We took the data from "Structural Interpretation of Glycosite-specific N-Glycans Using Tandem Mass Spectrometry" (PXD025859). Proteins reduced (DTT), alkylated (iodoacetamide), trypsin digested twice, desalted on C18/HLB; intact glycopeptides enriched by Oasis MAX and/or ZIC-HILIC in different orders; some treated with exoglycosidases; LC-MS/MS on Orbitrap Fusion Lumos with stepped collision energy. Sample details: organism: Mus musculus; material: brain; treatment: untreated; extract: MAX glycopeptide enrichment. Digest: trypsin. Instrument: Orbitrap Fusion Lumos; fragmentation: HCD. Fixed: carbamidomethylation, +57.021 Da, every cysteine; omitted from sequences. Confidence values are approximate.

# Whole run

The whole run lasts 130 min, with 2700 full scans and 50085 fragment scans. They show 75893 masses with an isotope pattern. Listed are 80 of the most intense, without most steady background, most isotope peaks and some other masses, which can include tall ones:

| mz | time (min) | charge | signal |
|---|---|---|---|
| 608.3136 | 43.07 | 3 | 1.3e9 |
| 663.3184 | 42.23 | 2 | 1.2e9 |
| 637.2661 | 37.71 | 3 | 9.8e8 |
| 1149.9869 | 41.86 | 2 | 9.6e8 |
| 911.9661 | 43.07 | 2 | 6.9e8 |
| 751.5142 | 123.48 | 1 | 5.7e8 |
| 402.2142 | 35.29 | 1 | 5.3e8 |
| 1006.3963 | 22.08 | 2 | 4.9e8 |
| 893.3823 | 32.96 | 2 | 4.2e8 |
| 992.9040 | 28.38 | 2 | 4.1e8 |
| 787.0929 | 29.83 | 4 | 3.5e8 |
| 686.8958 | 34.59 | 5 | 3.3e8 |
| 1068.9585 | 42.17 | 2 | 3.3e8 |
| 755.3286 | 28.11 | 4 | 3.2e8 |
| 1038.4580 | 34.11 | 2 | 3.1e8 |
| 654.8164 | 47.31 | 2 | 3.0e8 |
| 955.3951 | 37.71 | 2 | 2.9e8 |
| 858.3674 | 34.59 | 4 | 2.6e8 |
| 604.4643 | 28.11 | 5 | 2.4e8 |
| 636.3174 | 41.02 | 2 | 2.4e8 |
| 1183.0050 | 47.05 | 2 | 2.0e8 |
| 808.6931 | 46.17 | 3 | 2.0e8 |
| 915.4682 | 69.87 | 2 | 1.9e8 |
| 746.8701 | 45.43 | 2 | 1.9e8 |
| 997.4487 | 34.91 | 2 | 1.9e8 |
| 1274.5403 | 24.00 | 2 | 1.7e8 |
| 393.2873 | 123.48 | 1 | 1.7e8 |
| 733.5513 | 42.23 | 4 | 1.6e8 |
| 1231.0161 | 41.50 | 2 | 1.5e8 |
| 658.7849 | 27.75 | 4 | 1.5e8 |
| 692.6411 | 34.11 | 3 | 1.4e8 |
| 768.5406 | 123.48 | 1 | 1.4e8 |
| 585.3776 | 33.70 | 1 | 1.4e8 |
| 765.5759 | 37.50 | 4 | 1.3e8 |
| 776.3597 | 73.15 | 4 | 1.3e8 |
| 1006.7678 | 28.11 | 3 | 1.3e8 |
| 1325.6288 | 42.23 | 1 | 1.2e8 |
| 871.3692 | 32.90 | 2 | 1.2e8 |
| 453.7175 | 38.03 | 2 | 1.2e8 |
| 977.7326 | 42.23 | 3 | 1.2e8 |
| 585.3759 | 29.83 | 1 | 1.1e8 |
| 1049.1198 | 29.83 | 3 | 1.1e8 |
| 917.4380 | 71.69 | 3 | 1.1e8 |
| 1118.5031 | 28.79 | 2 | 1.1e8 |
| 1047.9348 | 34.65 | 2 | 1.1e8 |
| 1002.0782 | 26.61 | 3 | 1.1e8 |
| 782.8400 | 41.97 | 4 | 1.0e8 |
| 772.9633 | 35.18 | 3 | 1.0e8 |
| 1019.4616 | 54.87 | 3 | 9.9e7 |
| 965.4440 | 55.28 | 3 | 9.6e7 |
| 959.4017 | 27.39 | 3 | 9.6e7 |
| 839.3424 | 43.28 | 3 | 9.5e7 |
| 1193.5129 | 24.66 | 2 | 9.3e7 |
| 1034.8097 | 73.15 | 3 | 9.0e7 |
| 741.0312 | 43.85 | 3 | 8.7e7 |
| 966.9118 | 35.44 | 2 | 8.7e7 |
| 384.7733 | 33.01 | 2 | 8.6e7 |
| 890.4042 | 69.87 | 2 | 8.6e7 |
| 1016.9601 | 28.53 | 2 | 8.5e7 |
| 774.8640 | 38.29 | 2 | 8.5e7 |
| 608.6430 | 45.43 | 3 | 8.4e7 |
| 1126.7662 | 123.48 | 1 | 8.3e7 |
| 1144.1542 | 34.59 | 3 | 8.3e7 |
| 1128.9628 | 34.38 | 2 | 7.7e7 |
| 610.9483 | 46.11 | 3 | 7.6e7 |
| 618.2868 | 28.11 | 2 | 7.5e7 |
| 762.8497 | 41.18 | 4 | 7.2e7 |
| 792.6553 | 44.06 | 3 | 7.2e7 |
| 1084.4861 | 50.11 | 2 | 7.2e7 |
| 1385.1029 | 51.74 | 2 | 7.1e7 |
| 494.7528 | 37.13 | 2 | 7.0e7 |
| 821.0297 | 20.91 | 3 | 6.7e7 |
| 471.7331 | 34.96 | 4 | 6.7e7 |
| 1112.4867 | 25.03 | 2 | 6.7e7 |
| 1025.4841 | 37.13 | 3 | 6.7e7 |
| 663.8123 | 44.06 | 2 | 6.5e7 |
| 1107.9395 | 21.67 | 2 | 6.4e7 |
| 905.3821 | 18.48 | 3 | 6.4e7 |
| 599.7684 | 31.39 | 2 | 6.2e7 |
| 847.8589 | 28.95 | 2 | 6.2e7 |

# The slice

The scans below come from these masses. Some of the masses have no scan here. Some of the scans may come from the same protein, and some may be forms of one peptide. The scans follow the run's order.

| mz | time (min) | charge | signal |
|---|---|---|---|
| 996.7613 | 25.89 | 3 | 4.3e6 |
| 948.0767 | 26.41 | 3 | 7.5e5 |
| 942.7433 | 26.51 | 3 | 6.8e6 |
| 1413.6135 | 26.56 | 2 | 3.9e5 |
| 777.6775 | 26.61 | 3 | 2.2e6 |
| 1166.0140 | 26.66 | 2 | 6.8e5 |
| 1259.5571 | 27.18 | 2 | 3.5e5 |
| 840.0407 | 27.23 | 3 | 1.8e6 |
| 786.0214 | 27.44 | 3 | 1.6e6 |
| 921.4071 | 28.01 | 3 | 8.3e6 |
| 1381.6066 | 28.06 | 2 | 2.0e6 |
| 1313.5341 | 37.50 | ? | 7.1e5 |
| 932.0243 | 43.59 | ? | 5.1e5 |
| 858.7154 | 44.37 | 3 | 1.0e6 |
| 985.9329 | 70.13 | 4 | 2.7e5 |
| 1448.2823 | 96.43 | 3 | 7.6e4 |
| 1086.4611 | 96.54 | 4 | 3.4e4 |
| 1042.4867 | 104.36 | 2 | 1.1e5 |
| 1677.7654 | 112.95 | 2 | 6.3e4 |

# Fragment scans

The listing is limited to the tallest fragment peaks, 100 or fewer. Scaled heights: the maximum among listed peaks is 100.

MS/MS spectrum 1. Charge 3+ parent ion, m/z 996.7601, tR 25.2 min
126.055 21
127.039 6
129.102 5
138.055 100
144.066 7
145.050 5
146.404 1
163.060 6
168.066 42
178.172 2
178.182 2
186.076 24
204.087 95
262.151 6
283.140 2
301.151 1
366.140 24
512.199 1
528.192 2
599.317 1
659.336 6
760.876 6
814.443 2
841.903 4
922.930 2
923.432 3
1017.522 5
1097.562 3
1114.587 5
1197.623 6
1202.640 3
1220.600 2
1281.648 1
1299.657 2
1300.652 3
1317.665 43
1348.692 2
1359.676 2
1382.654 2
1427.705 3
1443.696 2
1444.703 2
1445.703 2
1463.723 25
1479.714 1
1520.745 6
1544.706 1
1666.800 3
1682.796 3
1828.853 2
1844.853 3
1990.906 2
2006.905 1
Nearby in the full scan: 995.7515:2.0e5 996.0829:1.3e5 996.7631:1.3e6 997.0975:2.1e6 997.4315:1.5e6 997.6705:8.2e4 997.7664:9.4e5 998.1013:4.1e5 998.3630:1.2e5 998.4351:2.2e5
Putative peptide: DGKPLLNDSR carrying about 1874 Da of N-glycan of unsettled composition (prob. 90%)
Source protein: Hepatic and glial cell adhesion molecule (Hepacam, Q640R3)
Peak assignments:
138.055  oxonium HexNAc fragment
144.066  oxonium HexNAc fragment
168.066  oxonium HexNAc-2H2O
186.076  oxonium HexNAc-H2O
204.087  oxonium HexNAc
262.151  y2
283.140  b3-18
301.151  b3
366.140  oxonium HexHexNAc
512.199  oxonium HexHexNAcFuc
528.192  oxonium Hex2HexNAc
659.336  Y1^2
760.876  Y2^2
814.443  y7
841.903  Y3^2
922.930  Y4^2
923.432  b9-17
1114.587  Y0
1317.665  Y1
1463.723  Y1+Fuc
1520.745  Y2
1666.800  Y2+Fuc
1682.796  Y3
1844.853  Y4
2006.905  Y5

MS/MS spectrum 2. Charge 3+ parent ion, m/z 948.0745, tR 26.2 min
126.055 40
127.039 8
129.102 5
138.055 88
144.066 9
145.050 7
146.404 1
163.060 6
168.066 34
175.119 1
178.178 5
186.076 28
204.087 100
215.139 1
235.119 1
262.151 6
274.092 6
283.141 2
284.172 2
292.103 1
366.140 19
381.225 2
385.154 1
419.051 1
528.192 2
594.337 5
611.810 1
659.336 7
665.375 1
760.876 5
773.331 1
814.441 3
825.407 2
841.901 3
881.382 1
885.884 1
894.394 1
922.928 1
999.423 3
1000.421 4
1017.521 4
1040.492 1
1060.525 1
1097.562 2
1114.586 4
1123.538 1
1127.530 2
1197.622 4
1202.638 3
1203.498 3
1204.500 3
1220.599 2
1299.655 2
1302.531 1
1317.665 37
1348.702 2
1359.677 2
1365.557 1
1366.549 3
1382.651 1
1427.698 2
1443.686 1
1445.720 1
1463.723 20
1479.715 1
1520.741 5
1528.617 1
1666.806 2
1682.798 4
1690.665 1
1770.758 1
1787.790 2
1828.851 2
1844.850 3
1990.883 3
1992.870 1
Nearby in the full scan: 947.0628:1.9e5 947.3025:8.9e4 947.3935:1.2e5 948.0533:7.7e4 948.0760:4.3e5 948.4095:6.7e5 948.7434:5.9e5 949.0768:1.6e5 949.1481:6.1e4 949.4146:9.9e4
Putative peptide: DGKPLLNDSR, glycosylated (about 1728 Da of glycan, composition uncertain) (prob. 90%)
Source protein: Hepatic and glial cell adhesion molecule (Hepacam, Q640R3)
Peak assignments:
138.055  oxonium HexNAc fragment
144.066  oxonium HexNAc fragment
168.066  oxonium HexNAc-2H2O
175.119  y1
186.076  oxonium HexNAc-H2O
204.087  oxonium HexNAc
262.151  y2
283.141  b3-18
366.140  oxonium HexHexNAc
528.192  oxonium Hex2HexNAc
659.336  Y1^2
760.876  Y2^2
814.441  y7
841.901  Y3^2
922.928  Y4^2
1114.586  Y0
1317.665  Y1
1463.723  Y1+Fuc
1520.741  Y2
1666.806  Y2+Fuc
1682.798  Y3
1844.850  Y4

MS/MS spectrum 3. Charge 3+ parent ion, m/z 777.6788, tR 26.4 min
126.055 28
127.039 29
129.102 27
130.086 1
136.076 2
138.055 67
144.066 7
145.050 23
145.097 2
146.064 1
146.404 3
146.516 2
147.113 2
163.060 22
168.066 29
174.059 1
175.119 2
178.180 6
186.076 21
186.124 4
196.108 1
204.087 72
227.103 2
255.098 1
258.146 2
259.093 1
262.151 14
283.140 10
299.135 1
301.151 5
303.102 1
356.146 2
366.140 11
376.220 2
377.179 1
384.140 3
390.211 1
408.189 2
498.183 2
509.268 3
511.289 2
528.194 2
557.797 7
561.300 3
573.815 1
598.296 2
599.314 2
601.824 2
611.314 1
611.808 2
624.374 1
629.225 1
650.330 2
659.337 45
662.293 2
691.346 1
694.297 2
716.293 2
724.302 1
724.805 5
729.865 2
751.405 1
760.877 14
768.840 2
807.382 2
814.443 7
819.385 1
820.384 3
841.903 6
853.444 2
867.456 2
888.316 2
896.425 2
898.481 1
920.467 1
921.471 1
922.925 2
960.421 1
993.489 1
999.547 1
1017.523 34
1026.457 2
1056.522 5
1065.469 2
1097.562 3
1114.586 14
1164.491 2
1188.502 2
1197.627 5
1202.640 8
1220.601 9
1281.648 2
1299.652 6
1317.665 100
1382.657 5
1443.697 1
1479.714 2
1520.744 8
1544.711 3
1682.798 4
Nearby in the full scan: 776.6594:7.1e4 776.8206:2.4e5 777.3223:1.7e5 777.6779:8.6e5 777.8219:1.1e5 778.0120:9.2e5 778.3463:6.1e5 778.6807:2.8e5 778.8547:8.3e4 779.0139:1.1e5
Putative peptide: DGKPLLN(HexNAc2Hex5)DSR (prob. 90%)
Source protein: Hepatic and glial cell adhesion molecule (Hepacam, Q640R3)
Peak assignments:
138.055  oxonium HexNAc fragment
144.066  oxonium HexNAc fragment
168.066  oxonium HexNAc-2H2O
175.119  y1
186.076  oxonium HexNAc-H2O
186.124  int(GK)
204.087  oxonium HexNAc
262.151  y2
283.140  b3-18
301.151  b3
366.140  oxonium HexHexNAc
377.179  y3
511.289  b5
528.194  oxonium Hex2HexNAc
557.797  Y0^2
624.374  b6
659.337  Y1^2
760.877  Y2^2
814.443  y7
841.903  Y3^2
853.444  b8
922.925  Y4^2
1114.586  Y0
1317.665  Y1
1520.744  Y2
1682.798  Y3

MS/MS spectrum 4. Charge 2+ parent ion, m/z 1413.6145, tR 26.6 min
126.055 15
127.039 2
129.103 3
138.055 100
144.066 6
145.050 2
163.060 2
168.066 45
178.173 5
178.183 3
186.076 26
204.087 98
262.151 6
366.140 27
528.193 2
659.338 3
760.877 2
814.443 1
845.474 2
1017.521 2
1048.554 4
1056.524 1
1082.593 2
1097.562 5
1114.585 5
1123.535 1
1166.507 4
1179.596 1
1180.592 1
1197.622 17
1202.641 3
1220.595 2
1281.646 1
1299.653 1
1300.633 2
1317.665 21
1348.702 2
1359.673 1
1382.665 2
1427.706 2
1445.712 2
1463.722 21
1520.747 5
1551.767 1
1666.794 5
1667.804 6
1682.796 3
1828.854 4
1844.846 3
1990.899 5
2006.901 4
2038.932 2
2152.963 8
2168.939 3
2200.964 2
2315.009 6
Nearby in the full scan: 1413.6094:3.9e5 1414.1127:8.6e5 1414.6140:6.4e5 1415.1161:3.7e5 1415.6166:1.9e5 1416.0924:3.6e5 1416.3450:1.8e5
Putative peptide: DGKPLLNDSR, glycosylated (about 1712 Da of glycan, composition uncertain) (prob. 90%)
Source protein: Hepatic and glial cell adhesion molecule (Hepacam, Q640R3)
Peak assignments:
138.055  oxonium HexNAc fragment
144.066  oxonium HexNAc fragment
168.066  oxonium HexNAc-2H2O
186.076  oxonium HexNAc-H2O
204.087  oxonium HexNAc
262.151  y2
366.140  oxonium HexHexNAc
528.193  oxonium Hex2HexNAc
659.338  Y1^2
760.877  Y2^2
814.443  y7
1114.585  Y0
1317.665  Y1
1463.722  Y1+Fuc
1520.747  Y2
1666.794  Y2+Fuc
1667.804  Y2+Fuc M+1
1682.796  Y3
1844.846  Y4
2006.901  Y5

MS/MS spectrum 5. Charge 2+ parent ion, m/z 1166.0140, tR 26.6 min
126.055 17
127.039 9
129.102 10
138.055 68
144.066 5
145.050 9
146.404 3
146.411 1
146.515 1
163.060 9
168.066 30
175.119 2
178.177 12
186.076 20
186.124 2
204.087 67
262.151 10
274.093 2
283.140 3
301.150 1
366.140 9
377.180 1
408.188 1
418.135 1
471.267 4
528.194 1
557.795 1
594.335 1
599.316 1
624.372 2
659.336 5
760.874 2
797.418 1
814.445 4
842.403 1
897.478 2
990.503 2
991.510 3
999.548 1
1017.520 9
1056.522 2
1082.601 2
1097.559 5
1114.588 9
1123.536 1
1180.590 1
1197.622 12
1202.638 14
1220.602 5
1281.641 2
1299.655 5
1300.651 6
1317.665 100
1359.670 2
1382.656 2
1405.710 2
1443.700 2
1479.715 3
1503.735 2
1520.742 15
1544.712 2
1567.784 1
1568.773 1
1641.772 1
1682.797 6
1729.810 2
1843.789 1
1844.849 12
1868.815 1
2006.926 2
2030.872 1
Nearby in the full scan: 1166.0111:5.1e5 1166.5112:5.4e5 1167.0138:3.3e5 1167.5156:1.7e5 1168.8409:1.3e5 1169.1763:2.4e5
Putative peptide: DGKPLLN(HexNAc2Hex5)DSR (prob. 90%)
Source protein: Hepatic and glial cell adhesion molecule (Hepacam, Q640R3)
Peak assignments:
138.055  oxonium HexNAc fragment
144.066  oxonium HexNAc fragment
168.066  oxonium HexNAc-2H2O
175.119  y1
186.076  oxonium HexNAc-H2O
186.124  int(GK)
204.087  oxonium HexNAc
262.151  y2
283.140  b3-18
301.150  b3
366.140  oxonium HexHexNAc
377.180  y3
528.194  oxonium Hex2HexNAc
557.795  Y0^2
624.372  b6
659.336  Y1^2
760.874  Y2^2
797.418  y7-17
814.445  y7
999.548  y9
1114.588  Y0
1317.665  Y1
1520.742  Y2
1682.797  Y3
1844.849  Y4
2006.926  Y5

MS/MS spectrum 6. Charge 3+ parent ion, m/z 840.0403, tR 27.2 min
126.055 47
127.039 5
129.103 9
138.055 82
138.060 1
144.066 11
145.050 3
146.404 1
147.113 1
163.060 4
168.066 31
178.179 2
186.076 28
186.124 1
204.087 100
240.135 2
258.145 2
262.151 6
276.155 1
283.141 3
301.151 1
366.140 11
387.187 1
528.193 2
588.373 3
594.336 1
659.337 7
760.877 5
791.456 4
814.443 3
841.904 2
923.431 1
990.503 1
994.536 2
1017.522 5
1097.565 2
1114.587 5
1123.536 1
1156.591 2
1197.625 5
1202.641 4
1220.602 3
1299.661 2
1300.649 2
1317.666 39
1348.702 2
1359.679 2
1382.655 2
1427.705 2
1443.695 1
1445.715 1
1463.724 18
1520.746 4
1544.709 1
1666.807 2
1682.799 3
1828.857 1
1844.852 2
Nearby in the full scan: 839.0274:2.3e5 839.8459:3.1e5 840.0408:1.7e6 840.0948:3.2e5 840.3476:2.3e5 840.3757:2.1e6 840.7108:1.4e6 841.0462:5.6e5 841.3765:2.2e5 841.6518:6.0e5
Putative peptide: DGKPLLN(HexNAc3Hex4Fuc1)DSR (prob. 90%)
Source protein: Hepatic and glial cell adhesion molecule (Hepacam, Q640R3)
Peak assignments:
138.055  oxonium HexNAc fragment
144.066  oxonium HexNAc fragment
168.066  oxonium HexNAc-2H2O
186.076  oxonium HexNAc-H2O
186.124  int(GK)
204.087  oxonium HexNAc
262.151  y2
283.141  b3-18
301.151  b3
366.140  oxonium HexHexNAc
528.193  oxonium Hex2HexNAc
659.337  Y1^2
760.877  Y2^2
814.443  y7
841.904  Y3^2
923.431  b9-17
1114.587  Y0
1317.666  Y1
1463.724  Y1+Fuc
1520.746  Y2
1666.807  Y2+Fuc
1682.799  Y3
1844.852  Y4

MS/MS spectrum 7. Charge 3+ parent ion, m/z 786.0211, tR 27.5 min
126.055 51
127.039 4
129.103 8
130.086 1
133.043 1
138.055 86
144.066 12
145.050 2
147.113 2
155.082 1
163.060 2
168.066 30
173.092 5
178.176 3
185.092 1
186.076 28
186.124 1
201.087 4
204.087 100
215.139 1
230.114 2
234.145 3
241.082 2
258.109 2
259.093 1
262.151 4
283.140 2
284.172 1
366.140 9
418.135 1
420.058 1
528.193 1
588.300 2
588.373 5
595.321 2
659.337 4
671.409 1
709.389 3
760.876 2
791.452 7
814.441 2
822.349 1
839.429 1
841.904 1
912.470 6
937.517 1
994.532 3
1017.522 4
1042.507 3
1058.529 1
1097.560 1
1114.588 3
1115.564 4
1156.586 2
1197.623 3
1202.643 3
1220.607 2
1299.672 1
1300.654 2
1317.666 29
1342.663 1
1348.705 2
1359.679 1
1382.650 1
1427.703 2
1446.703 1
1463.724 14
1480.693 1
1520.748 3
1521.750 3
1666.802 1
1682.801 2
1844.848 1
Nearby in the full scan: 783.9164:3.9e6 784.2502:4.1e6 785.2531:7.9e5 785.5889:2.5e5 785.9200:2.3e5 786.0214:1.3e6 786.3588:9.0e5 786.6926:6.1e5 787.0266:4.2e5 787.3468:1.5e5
Putative peptide: DGKPLLN(HexNAc3Hex3Fuc1)DSR (prob. 90%)
Source protein: Hepatic and glial cell adhesion molecule (Hepacam, Q640R3)
Peak assignments:
138.055  oxonium HexNAc fragment
144.066  oxonium HexNAc fragment
168.066  oxonium HexNAc-2H2O
186.076  oxonium HexNAc-H2O
186.124  int(GK)
204.087  oxonium HexNAc
262.151  y2
283.140  b3-18
366.140  oxonium HexHexNAc
528.193  oxonium Hex2HexNAc
659.337  Y1^2
760.876  Y2^2
814.441  y7
841.904  Y3^2
1114.588  Y0
1317.666  Y1
1463.724  Y1+Fuc
1520.748  Y2
1521.750  Y2 M+1
1666.802  Y2+Fuc
1682.801  Y3
1844.848  Y4

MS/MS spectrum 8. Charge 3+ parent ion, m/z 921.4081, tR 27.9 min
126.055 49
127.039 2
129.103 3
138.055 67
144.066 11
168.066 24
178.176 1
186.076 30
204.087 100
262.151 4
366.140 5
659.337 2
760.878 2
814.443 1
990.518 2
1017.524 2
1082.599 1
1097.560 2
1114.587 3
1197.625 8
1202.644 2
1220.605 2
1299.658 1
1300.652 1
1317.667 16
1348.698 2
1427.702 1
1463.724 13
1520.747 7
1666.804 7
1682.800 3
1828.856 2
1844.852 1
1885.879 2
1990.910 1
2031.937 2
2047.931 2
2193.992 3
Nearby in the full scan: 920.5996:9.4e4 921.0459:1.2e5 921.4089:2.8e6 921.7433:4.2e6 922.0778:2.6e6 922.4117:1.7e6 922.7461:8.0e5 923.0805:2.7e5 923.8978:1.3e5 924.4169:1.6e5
Putative peptide: DGKPLLN(HexNAc5Hex3Fuc1)DSR (prob. 90%)
Source protein: Hepatic and glial cell adhesion molecule (Hepacam, Q640R3)
Peak assignments:
138.055  oxonium HexNAc fragment
144.066  oxonium HexNAc fragment
168.066  oxonium HexNAc-2H2O
186.076  oxonium HexNAc-H2O
204.087  oxonium HexNAc
262.151  y2
366.140  oxonium HexHexNAc
659.337  Y1^2
760.878  Y2^2
814.443  y7
1114.587  Y0
1317.667  Y1
1463.724  Y1+Fuc
1520.747  Y2
1666.804  Y2+Fuc
1682.800  Y3
1844.852  Y4

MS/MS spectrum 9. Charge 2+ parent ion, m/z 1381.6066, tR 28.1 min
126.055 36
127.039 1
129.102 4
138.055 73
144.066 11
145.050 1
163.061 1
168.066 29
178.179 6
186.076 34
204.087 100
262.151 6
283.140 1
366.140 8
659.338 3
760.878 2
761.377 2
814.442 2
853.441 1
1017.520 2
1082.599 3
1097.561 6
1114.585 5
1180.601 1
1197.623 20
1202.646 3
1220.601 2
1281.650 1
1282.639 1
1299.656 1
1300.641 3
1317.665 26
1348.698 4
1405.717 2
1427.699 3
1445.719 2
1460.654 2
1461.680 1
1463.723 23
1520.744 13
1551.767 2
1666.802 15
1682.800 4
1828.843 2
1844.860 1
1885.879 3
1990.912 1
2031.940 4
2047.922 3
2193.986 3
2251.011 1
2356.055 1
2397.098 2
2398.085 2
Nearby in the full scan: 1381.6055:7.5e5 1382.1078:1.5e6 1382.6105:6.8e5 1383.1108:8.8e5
Putative peptide: DGKPLLN(HexNAc5Hex3Fuc1)DSR (prob. 90%)
Source protein: Hepatic and glial cell adhesion molecule (Hepacam, Q640R3)
Peak assignments:
138.055  oxonium HexNAc fragment
144.066  oxonium HexNAc fragment
168.066  oxonium HexNAc-2H2O
186.076  oxonium HexNAc-H2O
204.087  oxonium HexNAc
262.151  y2
283.140  b3-18
366.140  oxonium HexHexNAc
659.338  Y1^2
760.878  Y2^2
761.377  Y2^2 M+1
814.442  y7
853.441  b8
1114.585  Y0
1317.665  Y1
1463.723  Y1+Fuc
1520.744  Y2
1666.802  Y2+Fuc
1682.800  Y3
1844.860  Y4

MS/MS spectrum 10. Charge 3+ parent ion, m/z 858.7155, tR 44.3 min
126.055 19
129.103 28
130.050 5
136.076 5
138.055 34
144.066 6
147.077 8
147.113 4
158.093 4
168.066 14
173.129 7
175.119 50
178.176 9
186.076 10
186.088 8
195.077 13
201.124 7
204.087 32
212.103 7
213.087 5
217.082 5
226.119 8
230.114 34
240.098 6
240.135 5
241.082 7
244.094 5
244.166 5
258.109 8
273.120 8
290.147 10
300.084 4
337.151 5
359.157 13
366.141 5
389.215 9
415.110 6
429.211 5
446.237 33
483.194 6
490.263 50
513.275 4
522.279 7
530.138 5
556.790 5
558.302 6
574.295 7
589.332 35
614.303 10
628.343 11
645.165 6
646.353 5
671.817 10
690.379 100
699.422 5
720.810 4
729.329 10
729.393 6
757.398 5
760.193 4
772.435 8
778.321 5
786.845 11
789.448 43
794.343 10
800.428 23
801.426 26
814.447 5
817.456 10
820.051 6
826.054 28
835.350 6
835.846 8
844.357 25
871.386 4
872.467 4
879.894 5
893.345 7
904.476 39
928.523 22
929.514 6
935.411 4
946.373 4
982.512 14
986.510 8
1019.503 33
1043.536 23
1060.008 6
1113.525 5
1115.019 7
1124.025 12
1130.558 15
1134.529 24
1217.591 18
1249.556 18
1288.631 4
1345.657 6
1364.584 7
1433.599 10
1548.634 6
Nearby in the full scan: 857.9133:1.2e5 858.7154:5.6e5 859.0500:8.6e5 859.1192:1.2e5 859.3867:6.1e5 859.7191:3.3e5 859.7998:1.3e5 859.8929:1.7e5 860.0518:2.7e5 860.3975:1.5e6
Putative peptide: TQELRTAKDS(ph)DDDDDVTVTVDR (prob. 99%)
Source protein: Syntaxin-1A (Stx1a, O35526)
Peak assignments:
158.093  y1-17
173.129  int(VT-28)
175.119  y1
201.124  int(VT)
212.103  b2-18
213.087  b2-17
230.114  b2
240.098  int(QE-18)
258.109  int(QE)
273.120  y2-17
290.147  y2
359.157  b3
389.215  y3
490.263  y4
513.275  b9-18^2
522.279  b9^2
556.790  b10-98^2
589.332  y5
614.303  b11-98^2
628.343  b5
671.817  b12-98^2
690.379  y6
720.810  b12^2
729.329  b13-98^2
729.393  b6
772.435  a7
778.321  b13^2
786.845  b14-98^2
789.448  y7
800.428  b7
826.054  prec-98^3
844.357  b15-98^2
893.345  b15^2
904.476  y8
928.523  b8
1019.503  y9
1124.025  y20-98^2
1134.529  y10
1249.556  y11
1364.584  y12
1433.599  y13-98
1548.634  y14-98

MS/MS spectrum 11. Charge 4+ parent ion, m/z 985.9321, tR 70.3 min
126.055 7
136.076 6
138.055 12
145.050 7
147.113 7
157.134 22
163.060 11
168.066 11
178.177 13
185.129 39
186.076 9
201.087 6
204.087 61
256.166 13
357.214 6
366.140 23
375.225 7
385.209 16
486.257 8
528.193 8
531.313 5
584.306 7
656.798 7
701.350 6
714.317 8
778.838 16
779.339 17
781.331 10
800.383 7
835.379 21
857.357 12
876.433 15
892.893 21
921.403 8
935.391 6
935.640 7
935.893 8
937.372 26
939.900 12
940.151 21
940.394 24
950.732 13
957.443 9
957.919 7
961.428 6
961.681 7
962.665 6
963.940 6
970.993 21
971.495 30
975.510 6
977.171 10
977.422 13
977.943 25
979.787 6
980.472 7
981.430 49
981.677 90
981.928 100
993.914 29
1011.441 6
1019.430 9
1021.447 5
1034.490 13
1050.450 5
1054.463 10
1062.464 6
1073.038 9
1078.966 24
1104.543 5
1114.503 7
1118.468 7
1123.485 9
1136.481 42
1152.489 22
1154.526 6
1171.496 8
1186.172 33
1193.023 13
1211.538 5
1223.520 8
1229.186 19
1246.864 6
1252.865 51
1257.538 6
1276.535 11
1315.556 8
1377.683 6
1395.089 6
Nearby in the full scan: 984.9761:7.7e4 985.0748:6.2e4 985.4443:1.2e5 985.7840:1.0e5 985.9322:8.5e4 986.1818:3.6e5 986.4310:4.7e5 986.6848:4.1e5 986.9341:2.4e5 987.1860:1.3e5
Putative peptide: LAAETSQGQHMGTDELDGLLCGETN(deam)GKDTESSGCWGK (prob. 80%)
Source protein: Catenin delta 2 (Ctnnd2, E9QKH8), if the peptide is right
Peak assignments:
147.113  y1
157.134  a2
185.129  b2
201.087  int(AE)
256.166  b3
357.214  a4
385.209  b4
486.257  b5
656.798  b13^2
701.350  b7
714.317  b14^2
778.838  b15^2
779.339  b15^2 M+1
781.331  y7
835.379  b16^2
857.357  y16^2
892.893  b17^2
921.403  b18^2
937.372  y17^2
939.900  y35^4
940.151  y35^4 M+1
940.394  y35^4 M+2
977.943  b19^2
981.430  prec-18^4
981.677  prec-17^4
981.928  prec-17^4 M+1
993.914  y18^2
1034.490  b20^2
1050.450  y19^2
1078.966  y20^2
1114.503  b21^2
1123.485  y31^3
1136.481  y21^2
1152.489  y32^3
1154.526  b11
1186.172  y33^3
1193.023  y22^2
1229.186  y34^3
1252.865  y35^3
1257.538  y23^2
1276.535  y36^3

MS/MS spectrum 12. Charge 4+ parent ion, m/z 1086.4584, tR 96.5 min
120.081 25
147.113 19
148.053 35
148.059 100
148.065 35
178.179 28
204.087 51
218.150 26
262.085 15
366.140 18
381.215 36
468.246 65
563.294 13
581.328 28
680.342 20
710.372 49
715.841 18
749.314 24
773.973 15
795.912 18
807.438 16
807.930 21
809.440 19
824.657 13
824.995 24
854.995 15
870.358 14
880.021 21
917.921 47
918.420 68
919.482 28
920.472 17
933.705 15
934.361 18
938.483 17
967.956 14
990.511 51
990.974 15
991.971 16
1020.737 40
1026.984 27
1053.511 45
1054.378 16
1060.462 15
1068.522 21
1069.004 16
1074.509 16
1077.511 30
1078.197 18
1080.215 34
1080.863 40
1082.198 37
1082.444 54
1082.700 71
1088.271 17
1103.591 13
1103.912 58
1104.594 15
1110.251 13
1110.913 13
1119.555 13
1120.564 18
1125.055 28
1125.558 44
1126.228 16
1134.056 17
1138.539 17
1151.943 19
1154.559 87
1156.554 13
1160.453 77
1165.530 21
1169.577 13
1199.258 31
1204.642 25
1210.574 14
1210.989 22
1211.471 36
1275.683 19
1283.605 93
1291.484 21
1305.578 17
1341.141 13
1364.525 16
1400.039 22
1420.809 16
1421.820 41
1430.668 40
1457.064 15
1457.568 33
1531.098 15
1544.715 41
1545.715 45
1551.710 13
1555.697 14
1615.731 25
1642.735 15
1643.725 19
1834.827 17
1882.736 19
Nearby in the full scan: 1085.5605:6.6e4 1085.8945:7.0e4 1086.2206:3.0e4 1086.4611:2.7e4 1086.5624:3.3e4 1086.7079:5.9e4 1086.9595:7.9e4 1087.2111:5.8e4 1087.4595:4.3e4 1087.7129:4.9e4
Putative peptide: TCNCETEDYGEKFDENDVITCFANFETDEVELSYAK (prob. 99%)
Source protein: Heterogeneous nuclear ribonucleoprotein U (Hnrnpu, Q8VEK3)
Peak assignments:
120.081  imm F
147.113  y1
218.150  y2
262.085  b2
381.215  y3
468.246  y4
581.328  y5
710.372  y6
715.841  y12^2
809.440  y7
920.472  y8-18
938.483  y8
1053.511  y9
1054.378  b17^2
1069.004  y18^2
1082.198  prec-17^4
1082.444  prec-17^4 M+1
1082.700  prec-17^4 M+2
1103.912  b18^2
1151.943  b19-17^2
1154.559  y10
1160.453  b19^2
1210.989  b20^2
1283.605  y11
1364.525  b22^2
1400.039  b23^2
1430.668  y12
1457.064  b24^2
1457.568  b24^2 M+1
1544.715  y13
1545.715  y13 M+1

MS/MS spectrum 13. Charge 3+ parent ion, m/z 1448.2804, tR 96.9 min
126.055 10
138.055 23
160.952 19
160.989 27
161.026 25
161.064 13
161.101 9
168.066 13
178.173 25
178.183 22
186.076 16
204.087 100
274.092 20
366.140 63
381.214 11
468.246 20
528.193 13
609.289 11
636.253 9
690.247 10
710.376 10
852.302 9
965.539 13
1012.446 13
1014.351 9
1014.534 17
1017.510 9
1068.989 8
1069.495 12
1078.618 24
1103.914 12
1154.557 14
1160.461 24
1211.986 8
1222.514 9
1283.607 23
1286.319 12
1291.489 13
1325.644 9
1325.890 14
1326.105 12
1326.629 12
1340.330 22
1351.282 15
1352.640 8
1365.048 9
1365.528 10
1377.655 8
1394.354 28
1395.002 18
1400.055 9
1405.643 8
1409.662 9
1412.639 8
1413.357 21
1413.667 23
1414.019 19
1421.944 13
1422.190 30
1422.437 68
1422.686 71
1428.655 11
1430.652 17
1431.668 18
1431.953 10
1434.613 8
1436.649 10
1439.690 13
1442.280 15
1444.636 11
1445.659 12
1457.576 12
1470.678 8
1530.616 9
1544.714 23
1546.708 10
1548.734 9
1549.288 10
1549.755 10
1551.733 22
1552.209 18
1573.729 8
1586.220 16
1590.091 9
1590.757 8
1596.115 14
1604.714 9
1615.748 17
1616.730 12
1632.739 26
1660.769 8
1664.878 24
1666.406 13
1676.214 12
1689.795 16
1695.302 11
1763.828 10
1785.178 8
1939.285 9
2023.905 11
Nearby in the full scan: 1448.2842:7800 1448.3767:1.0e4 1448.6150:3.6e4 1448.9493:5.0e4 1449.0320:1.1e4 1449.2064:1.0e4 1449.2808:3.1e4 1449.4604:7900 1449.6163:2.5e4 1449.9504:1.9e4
Same neutral mass as scan 12, at another charge and at about the same time. The peaks in common include scan 12's y3, y4, y6, y10, y11, y12, y13 and y18^2.
Putative peptide: TCNCETEDYGEKFDENDVITCFANFETDEVELSYAK (prob. 90%)
Source protein: Heterogeneous nuclear ribonucleoprotein U (Hnrnpu, Q8VEK3)
Peak assignments:
381.214  y3
468.246  y4
710.376  y6
1012.446  y17^2
1068.989  y18^2
1069.495  y18^2 M+1
1103.914  b18^2
1154.557  y10
1160.461  b19^2
1283.607  y11
1400.055  b23^2
1412.639  y12-18
1413.667  y12-17
1428.655  y24^2
1430.652  y12
1431.668  y12 M+1
1442.280  prec-18^3
1530.616  b25^2
1544.714  y13
1615.748  y14
2023.905  y17

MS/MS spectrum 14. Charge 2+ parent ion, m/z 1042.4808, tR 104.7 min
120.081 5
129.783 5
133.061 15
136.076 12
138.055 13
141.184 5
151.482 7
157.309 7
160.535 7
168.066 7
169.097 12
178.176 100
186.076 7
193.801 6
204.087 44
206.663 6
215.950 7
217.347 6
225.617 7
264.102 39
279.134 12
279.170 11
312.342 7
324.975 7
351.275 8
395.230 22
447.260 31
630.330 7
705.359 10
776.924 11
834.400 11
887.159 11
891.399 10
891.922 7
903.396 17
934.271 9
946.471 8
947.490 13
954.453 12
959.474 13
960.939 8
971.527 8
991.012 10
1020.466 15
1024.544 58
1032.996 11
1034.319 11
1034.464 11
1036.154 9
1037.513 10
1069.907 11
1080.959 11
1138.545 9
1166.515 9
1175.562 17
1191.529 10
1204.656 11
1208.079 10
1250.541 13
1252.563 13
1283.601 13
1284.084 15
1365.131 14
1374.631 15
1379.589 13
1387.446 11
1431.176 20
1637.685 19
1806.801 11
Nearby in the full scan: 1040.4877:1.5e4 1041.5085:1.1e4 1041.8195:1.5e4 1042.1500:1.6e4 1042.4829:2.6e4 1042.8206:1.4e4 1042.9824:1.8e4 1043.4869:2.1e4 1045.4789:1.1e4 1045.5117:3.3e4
Putative peptide: TTTSEELEDMLESGNPAIF (prob. 85%)
Source protein: Syntaxin-1A (Stx1a, O35526)
Peak assignments:
120.081  imm F
279.170  y2
447.260  y4
705.359  y7
834.400  y8
891.399  b8
947.490  y9
1250.541  b11
1379.589  b12
1637.685  b15

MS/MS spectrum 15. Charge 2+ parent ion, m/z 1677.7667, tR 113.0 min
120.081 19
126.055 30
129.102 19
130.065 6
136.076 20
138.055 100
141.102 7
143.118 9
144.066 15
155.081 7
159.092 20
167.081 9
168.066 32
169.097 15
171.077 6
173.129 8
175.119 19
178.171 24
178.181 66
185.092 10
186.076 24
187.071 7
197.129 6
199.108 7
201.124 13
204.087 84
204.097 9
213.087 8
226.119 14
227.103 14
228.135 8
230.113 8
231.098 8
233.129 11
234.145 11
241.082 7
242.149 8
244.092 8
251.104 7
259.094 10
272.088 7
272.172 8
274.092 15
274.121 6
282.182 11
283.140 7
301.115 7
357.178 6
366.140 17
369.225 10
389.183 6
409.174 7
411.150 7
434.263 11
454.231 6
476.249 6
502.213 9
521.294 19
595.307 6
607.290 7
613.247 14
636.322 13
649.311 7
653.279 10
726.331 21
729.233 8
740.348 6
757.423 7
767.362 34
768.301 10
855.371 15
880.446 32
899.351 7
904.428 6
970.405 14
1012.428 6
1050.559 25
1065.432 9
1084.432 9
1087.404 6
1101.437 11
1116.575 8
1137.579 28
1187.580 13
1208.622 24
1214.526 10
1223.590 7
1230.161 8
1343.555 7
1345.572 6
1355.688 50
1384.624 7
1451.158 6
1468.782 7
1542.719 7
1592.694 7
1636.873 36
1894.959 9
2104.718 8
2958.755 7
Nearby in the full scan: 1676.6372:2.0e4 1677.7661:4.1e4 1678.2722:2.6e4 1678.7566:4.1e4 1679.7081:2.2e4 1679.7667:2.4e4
Putative peptide: T(ph)TTSEELEDMLESGNPAIFASGIIMDSSISK picked at isotope +1 (prob. 45%); TTTS(ph)EELEDMLESGNPAIFASGIIMDSSISK picked at isotope +1 (prob. 20%); TT(ph)TSEELEDMLESGNPAIFASGIIMDSSISK picked at isotope +1 (prob. 15%); TTT(ph)SEELEDMLESGNPAIFASGIIMDSSISK picked at isotope +1 (prob. 15%)
The peaks do not settle the modification site.
Source protein: Syntaxin-1A (Stx1a, O35526)
Peak assignments (first sequence):
120.081  imm F
129.102  y1-18
185.092  b2-98
234.145  y2
282.182  int(PAI)
283.140  int(NPA)
434.263  y4
502.213  b5-98
521.294  y5
636.322  y6
729.233  b6
767.362  y7
880.446  y8
1050.559  y10
1137.579  y11
1208.622  y12
1355.688  y13
1468.782  y14
1636.873  y16
1894.959  y19

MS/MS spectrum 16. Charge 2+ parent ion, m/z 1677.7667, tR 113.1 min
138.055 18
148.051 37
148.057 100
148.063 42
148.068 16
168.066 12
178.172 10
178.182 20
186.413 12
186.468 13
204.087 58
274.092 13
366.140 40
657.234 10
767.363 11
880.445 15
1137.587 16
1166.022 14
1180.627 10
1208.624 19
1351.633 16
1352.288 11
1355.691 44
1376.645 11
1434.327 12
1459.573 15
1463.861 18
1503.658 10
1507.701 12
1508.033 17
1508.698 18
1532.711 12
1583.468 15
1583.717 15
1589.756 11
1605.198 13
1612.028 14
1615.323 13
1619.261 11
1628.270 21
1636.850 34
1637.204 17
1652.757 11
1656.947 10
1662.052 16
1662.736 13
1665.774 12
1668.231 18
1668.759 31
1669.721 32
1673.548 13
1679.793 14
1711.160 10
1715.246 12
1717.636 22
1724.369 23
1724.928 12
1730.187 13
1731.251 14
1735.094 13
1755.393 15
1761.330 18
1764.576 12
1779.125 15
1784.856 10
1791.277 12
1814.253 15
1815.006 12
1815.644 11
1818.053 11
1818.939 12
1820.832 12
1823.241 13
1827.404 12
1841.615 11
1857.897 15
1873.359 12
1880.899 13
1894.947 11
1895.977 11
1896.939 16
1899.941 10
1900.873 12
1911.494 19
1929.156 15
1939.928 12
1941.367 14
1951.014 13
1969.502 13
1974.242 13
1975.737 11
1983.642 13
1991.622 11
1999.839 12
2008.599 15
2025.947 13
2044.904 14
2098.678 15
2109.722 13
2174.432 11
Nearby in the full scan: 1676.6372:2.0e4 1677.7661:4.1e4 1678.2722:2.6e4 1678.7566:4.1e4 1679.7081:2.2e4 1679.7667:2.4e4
Putative peptide: T(ph)TTSEELEDMLESGNPAIFASGIIMDSSISK picked at isotope +1 (prob. 50%)
Source protein: Syntaxin-1A (Stx1a, O35526), if the peptide is right
Peak assignments:
767.363  y7
880.445  y8
1137.587  y11
1208.624  y12
1355.691  y13
1459.573  b12
1628.270  prec-98^2
1636.850  y16
1668.759  prec-17^2
1717.636  b15
1894.947  y19
1900.873  b18-98

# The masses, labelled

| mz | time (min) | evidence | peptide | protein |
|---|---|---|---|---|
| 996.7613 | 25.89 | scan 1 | DGKPLLNDSR, glycosylated (about 1874 Da of glycan, composition uncertain) | Hepacam |
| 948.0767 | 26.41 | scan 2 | DGKPLLNDSR carrying about 1728 Da of N-glycan of unsettled composition | Hepacam |
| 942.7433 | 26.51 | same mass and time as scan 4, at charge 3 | DGKPLLNDSR carrying about 1712 Da of N-glycan of unsettled composition | Hepacam |
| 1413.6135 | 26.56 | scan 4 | DGKPLLNDSR with an N-glycan of about 1712 Da, composition not settled | Hepacam |
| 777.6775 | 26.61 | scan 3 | DGKPLLN(HexNAc2Hex5)DSR | Hepacam |
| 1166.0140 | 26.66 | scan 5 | DGKPLLN(HexNAc2Hex5)DSR | Hepacam |
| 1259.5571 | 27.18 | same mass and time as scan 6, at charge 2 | DGKPLLN(HexNAc3Hex4Fuc1)DSR | Hepacam |
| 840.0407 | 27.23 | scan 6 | DGKPLLN(HexNAc3Hex4Fuc1)DSR | Hepacam |
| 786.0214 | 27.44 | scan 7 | DGKPLLN(HexNAc3Hex3Fuc1)DSR | Hepacam |
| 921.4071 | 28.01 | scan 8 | DGKPLLN(HexNAc5Hex3Fuc1)DSR | Hepacam |
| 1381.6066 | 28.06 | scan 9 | DGKPLLN(HexNAc5Hex3Fuc1)DSR | Hepacam |
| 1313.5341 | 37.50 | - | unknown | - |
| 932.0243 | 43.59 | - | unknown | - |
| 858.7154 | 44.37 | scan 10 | TQELRTAKDS(ph)DDDDDVTVTVDR | Stx1a |
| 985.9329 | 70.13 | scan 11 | LAAETSQGQHMGTDELDGLLCGETN(deam)GKDTESSGCWGK (uncertain) | Ctnnd2, if the peptide is right |
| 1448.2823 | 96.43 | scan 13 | TCNCETEDYGEKFDENDVITCFANFETDEVELSYAK | Hnrnpu |
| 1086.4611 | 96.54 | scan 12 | TCNCETEDYGEKFDENDVITCFANFETDEVELSYAK | Hnrnpu |
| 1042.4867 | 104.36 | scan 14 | TTTSEELEDMLESGNPAIF | Stx1a |
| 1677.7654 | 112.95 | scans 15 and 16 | T(ph)TTSEELEDMLESGNPAIFASGIIMDSSISK picked at isotope +1 (uncertain) | Stx1a, if the peptide is right |

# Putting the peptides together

- Scans 10, 14 and 15: 3 peptides of Syntaxin-1A (Stx1a, O35526). These scans cover residues 5-26 and 159-189 of its 288 residues. Scan 16 may belong here too.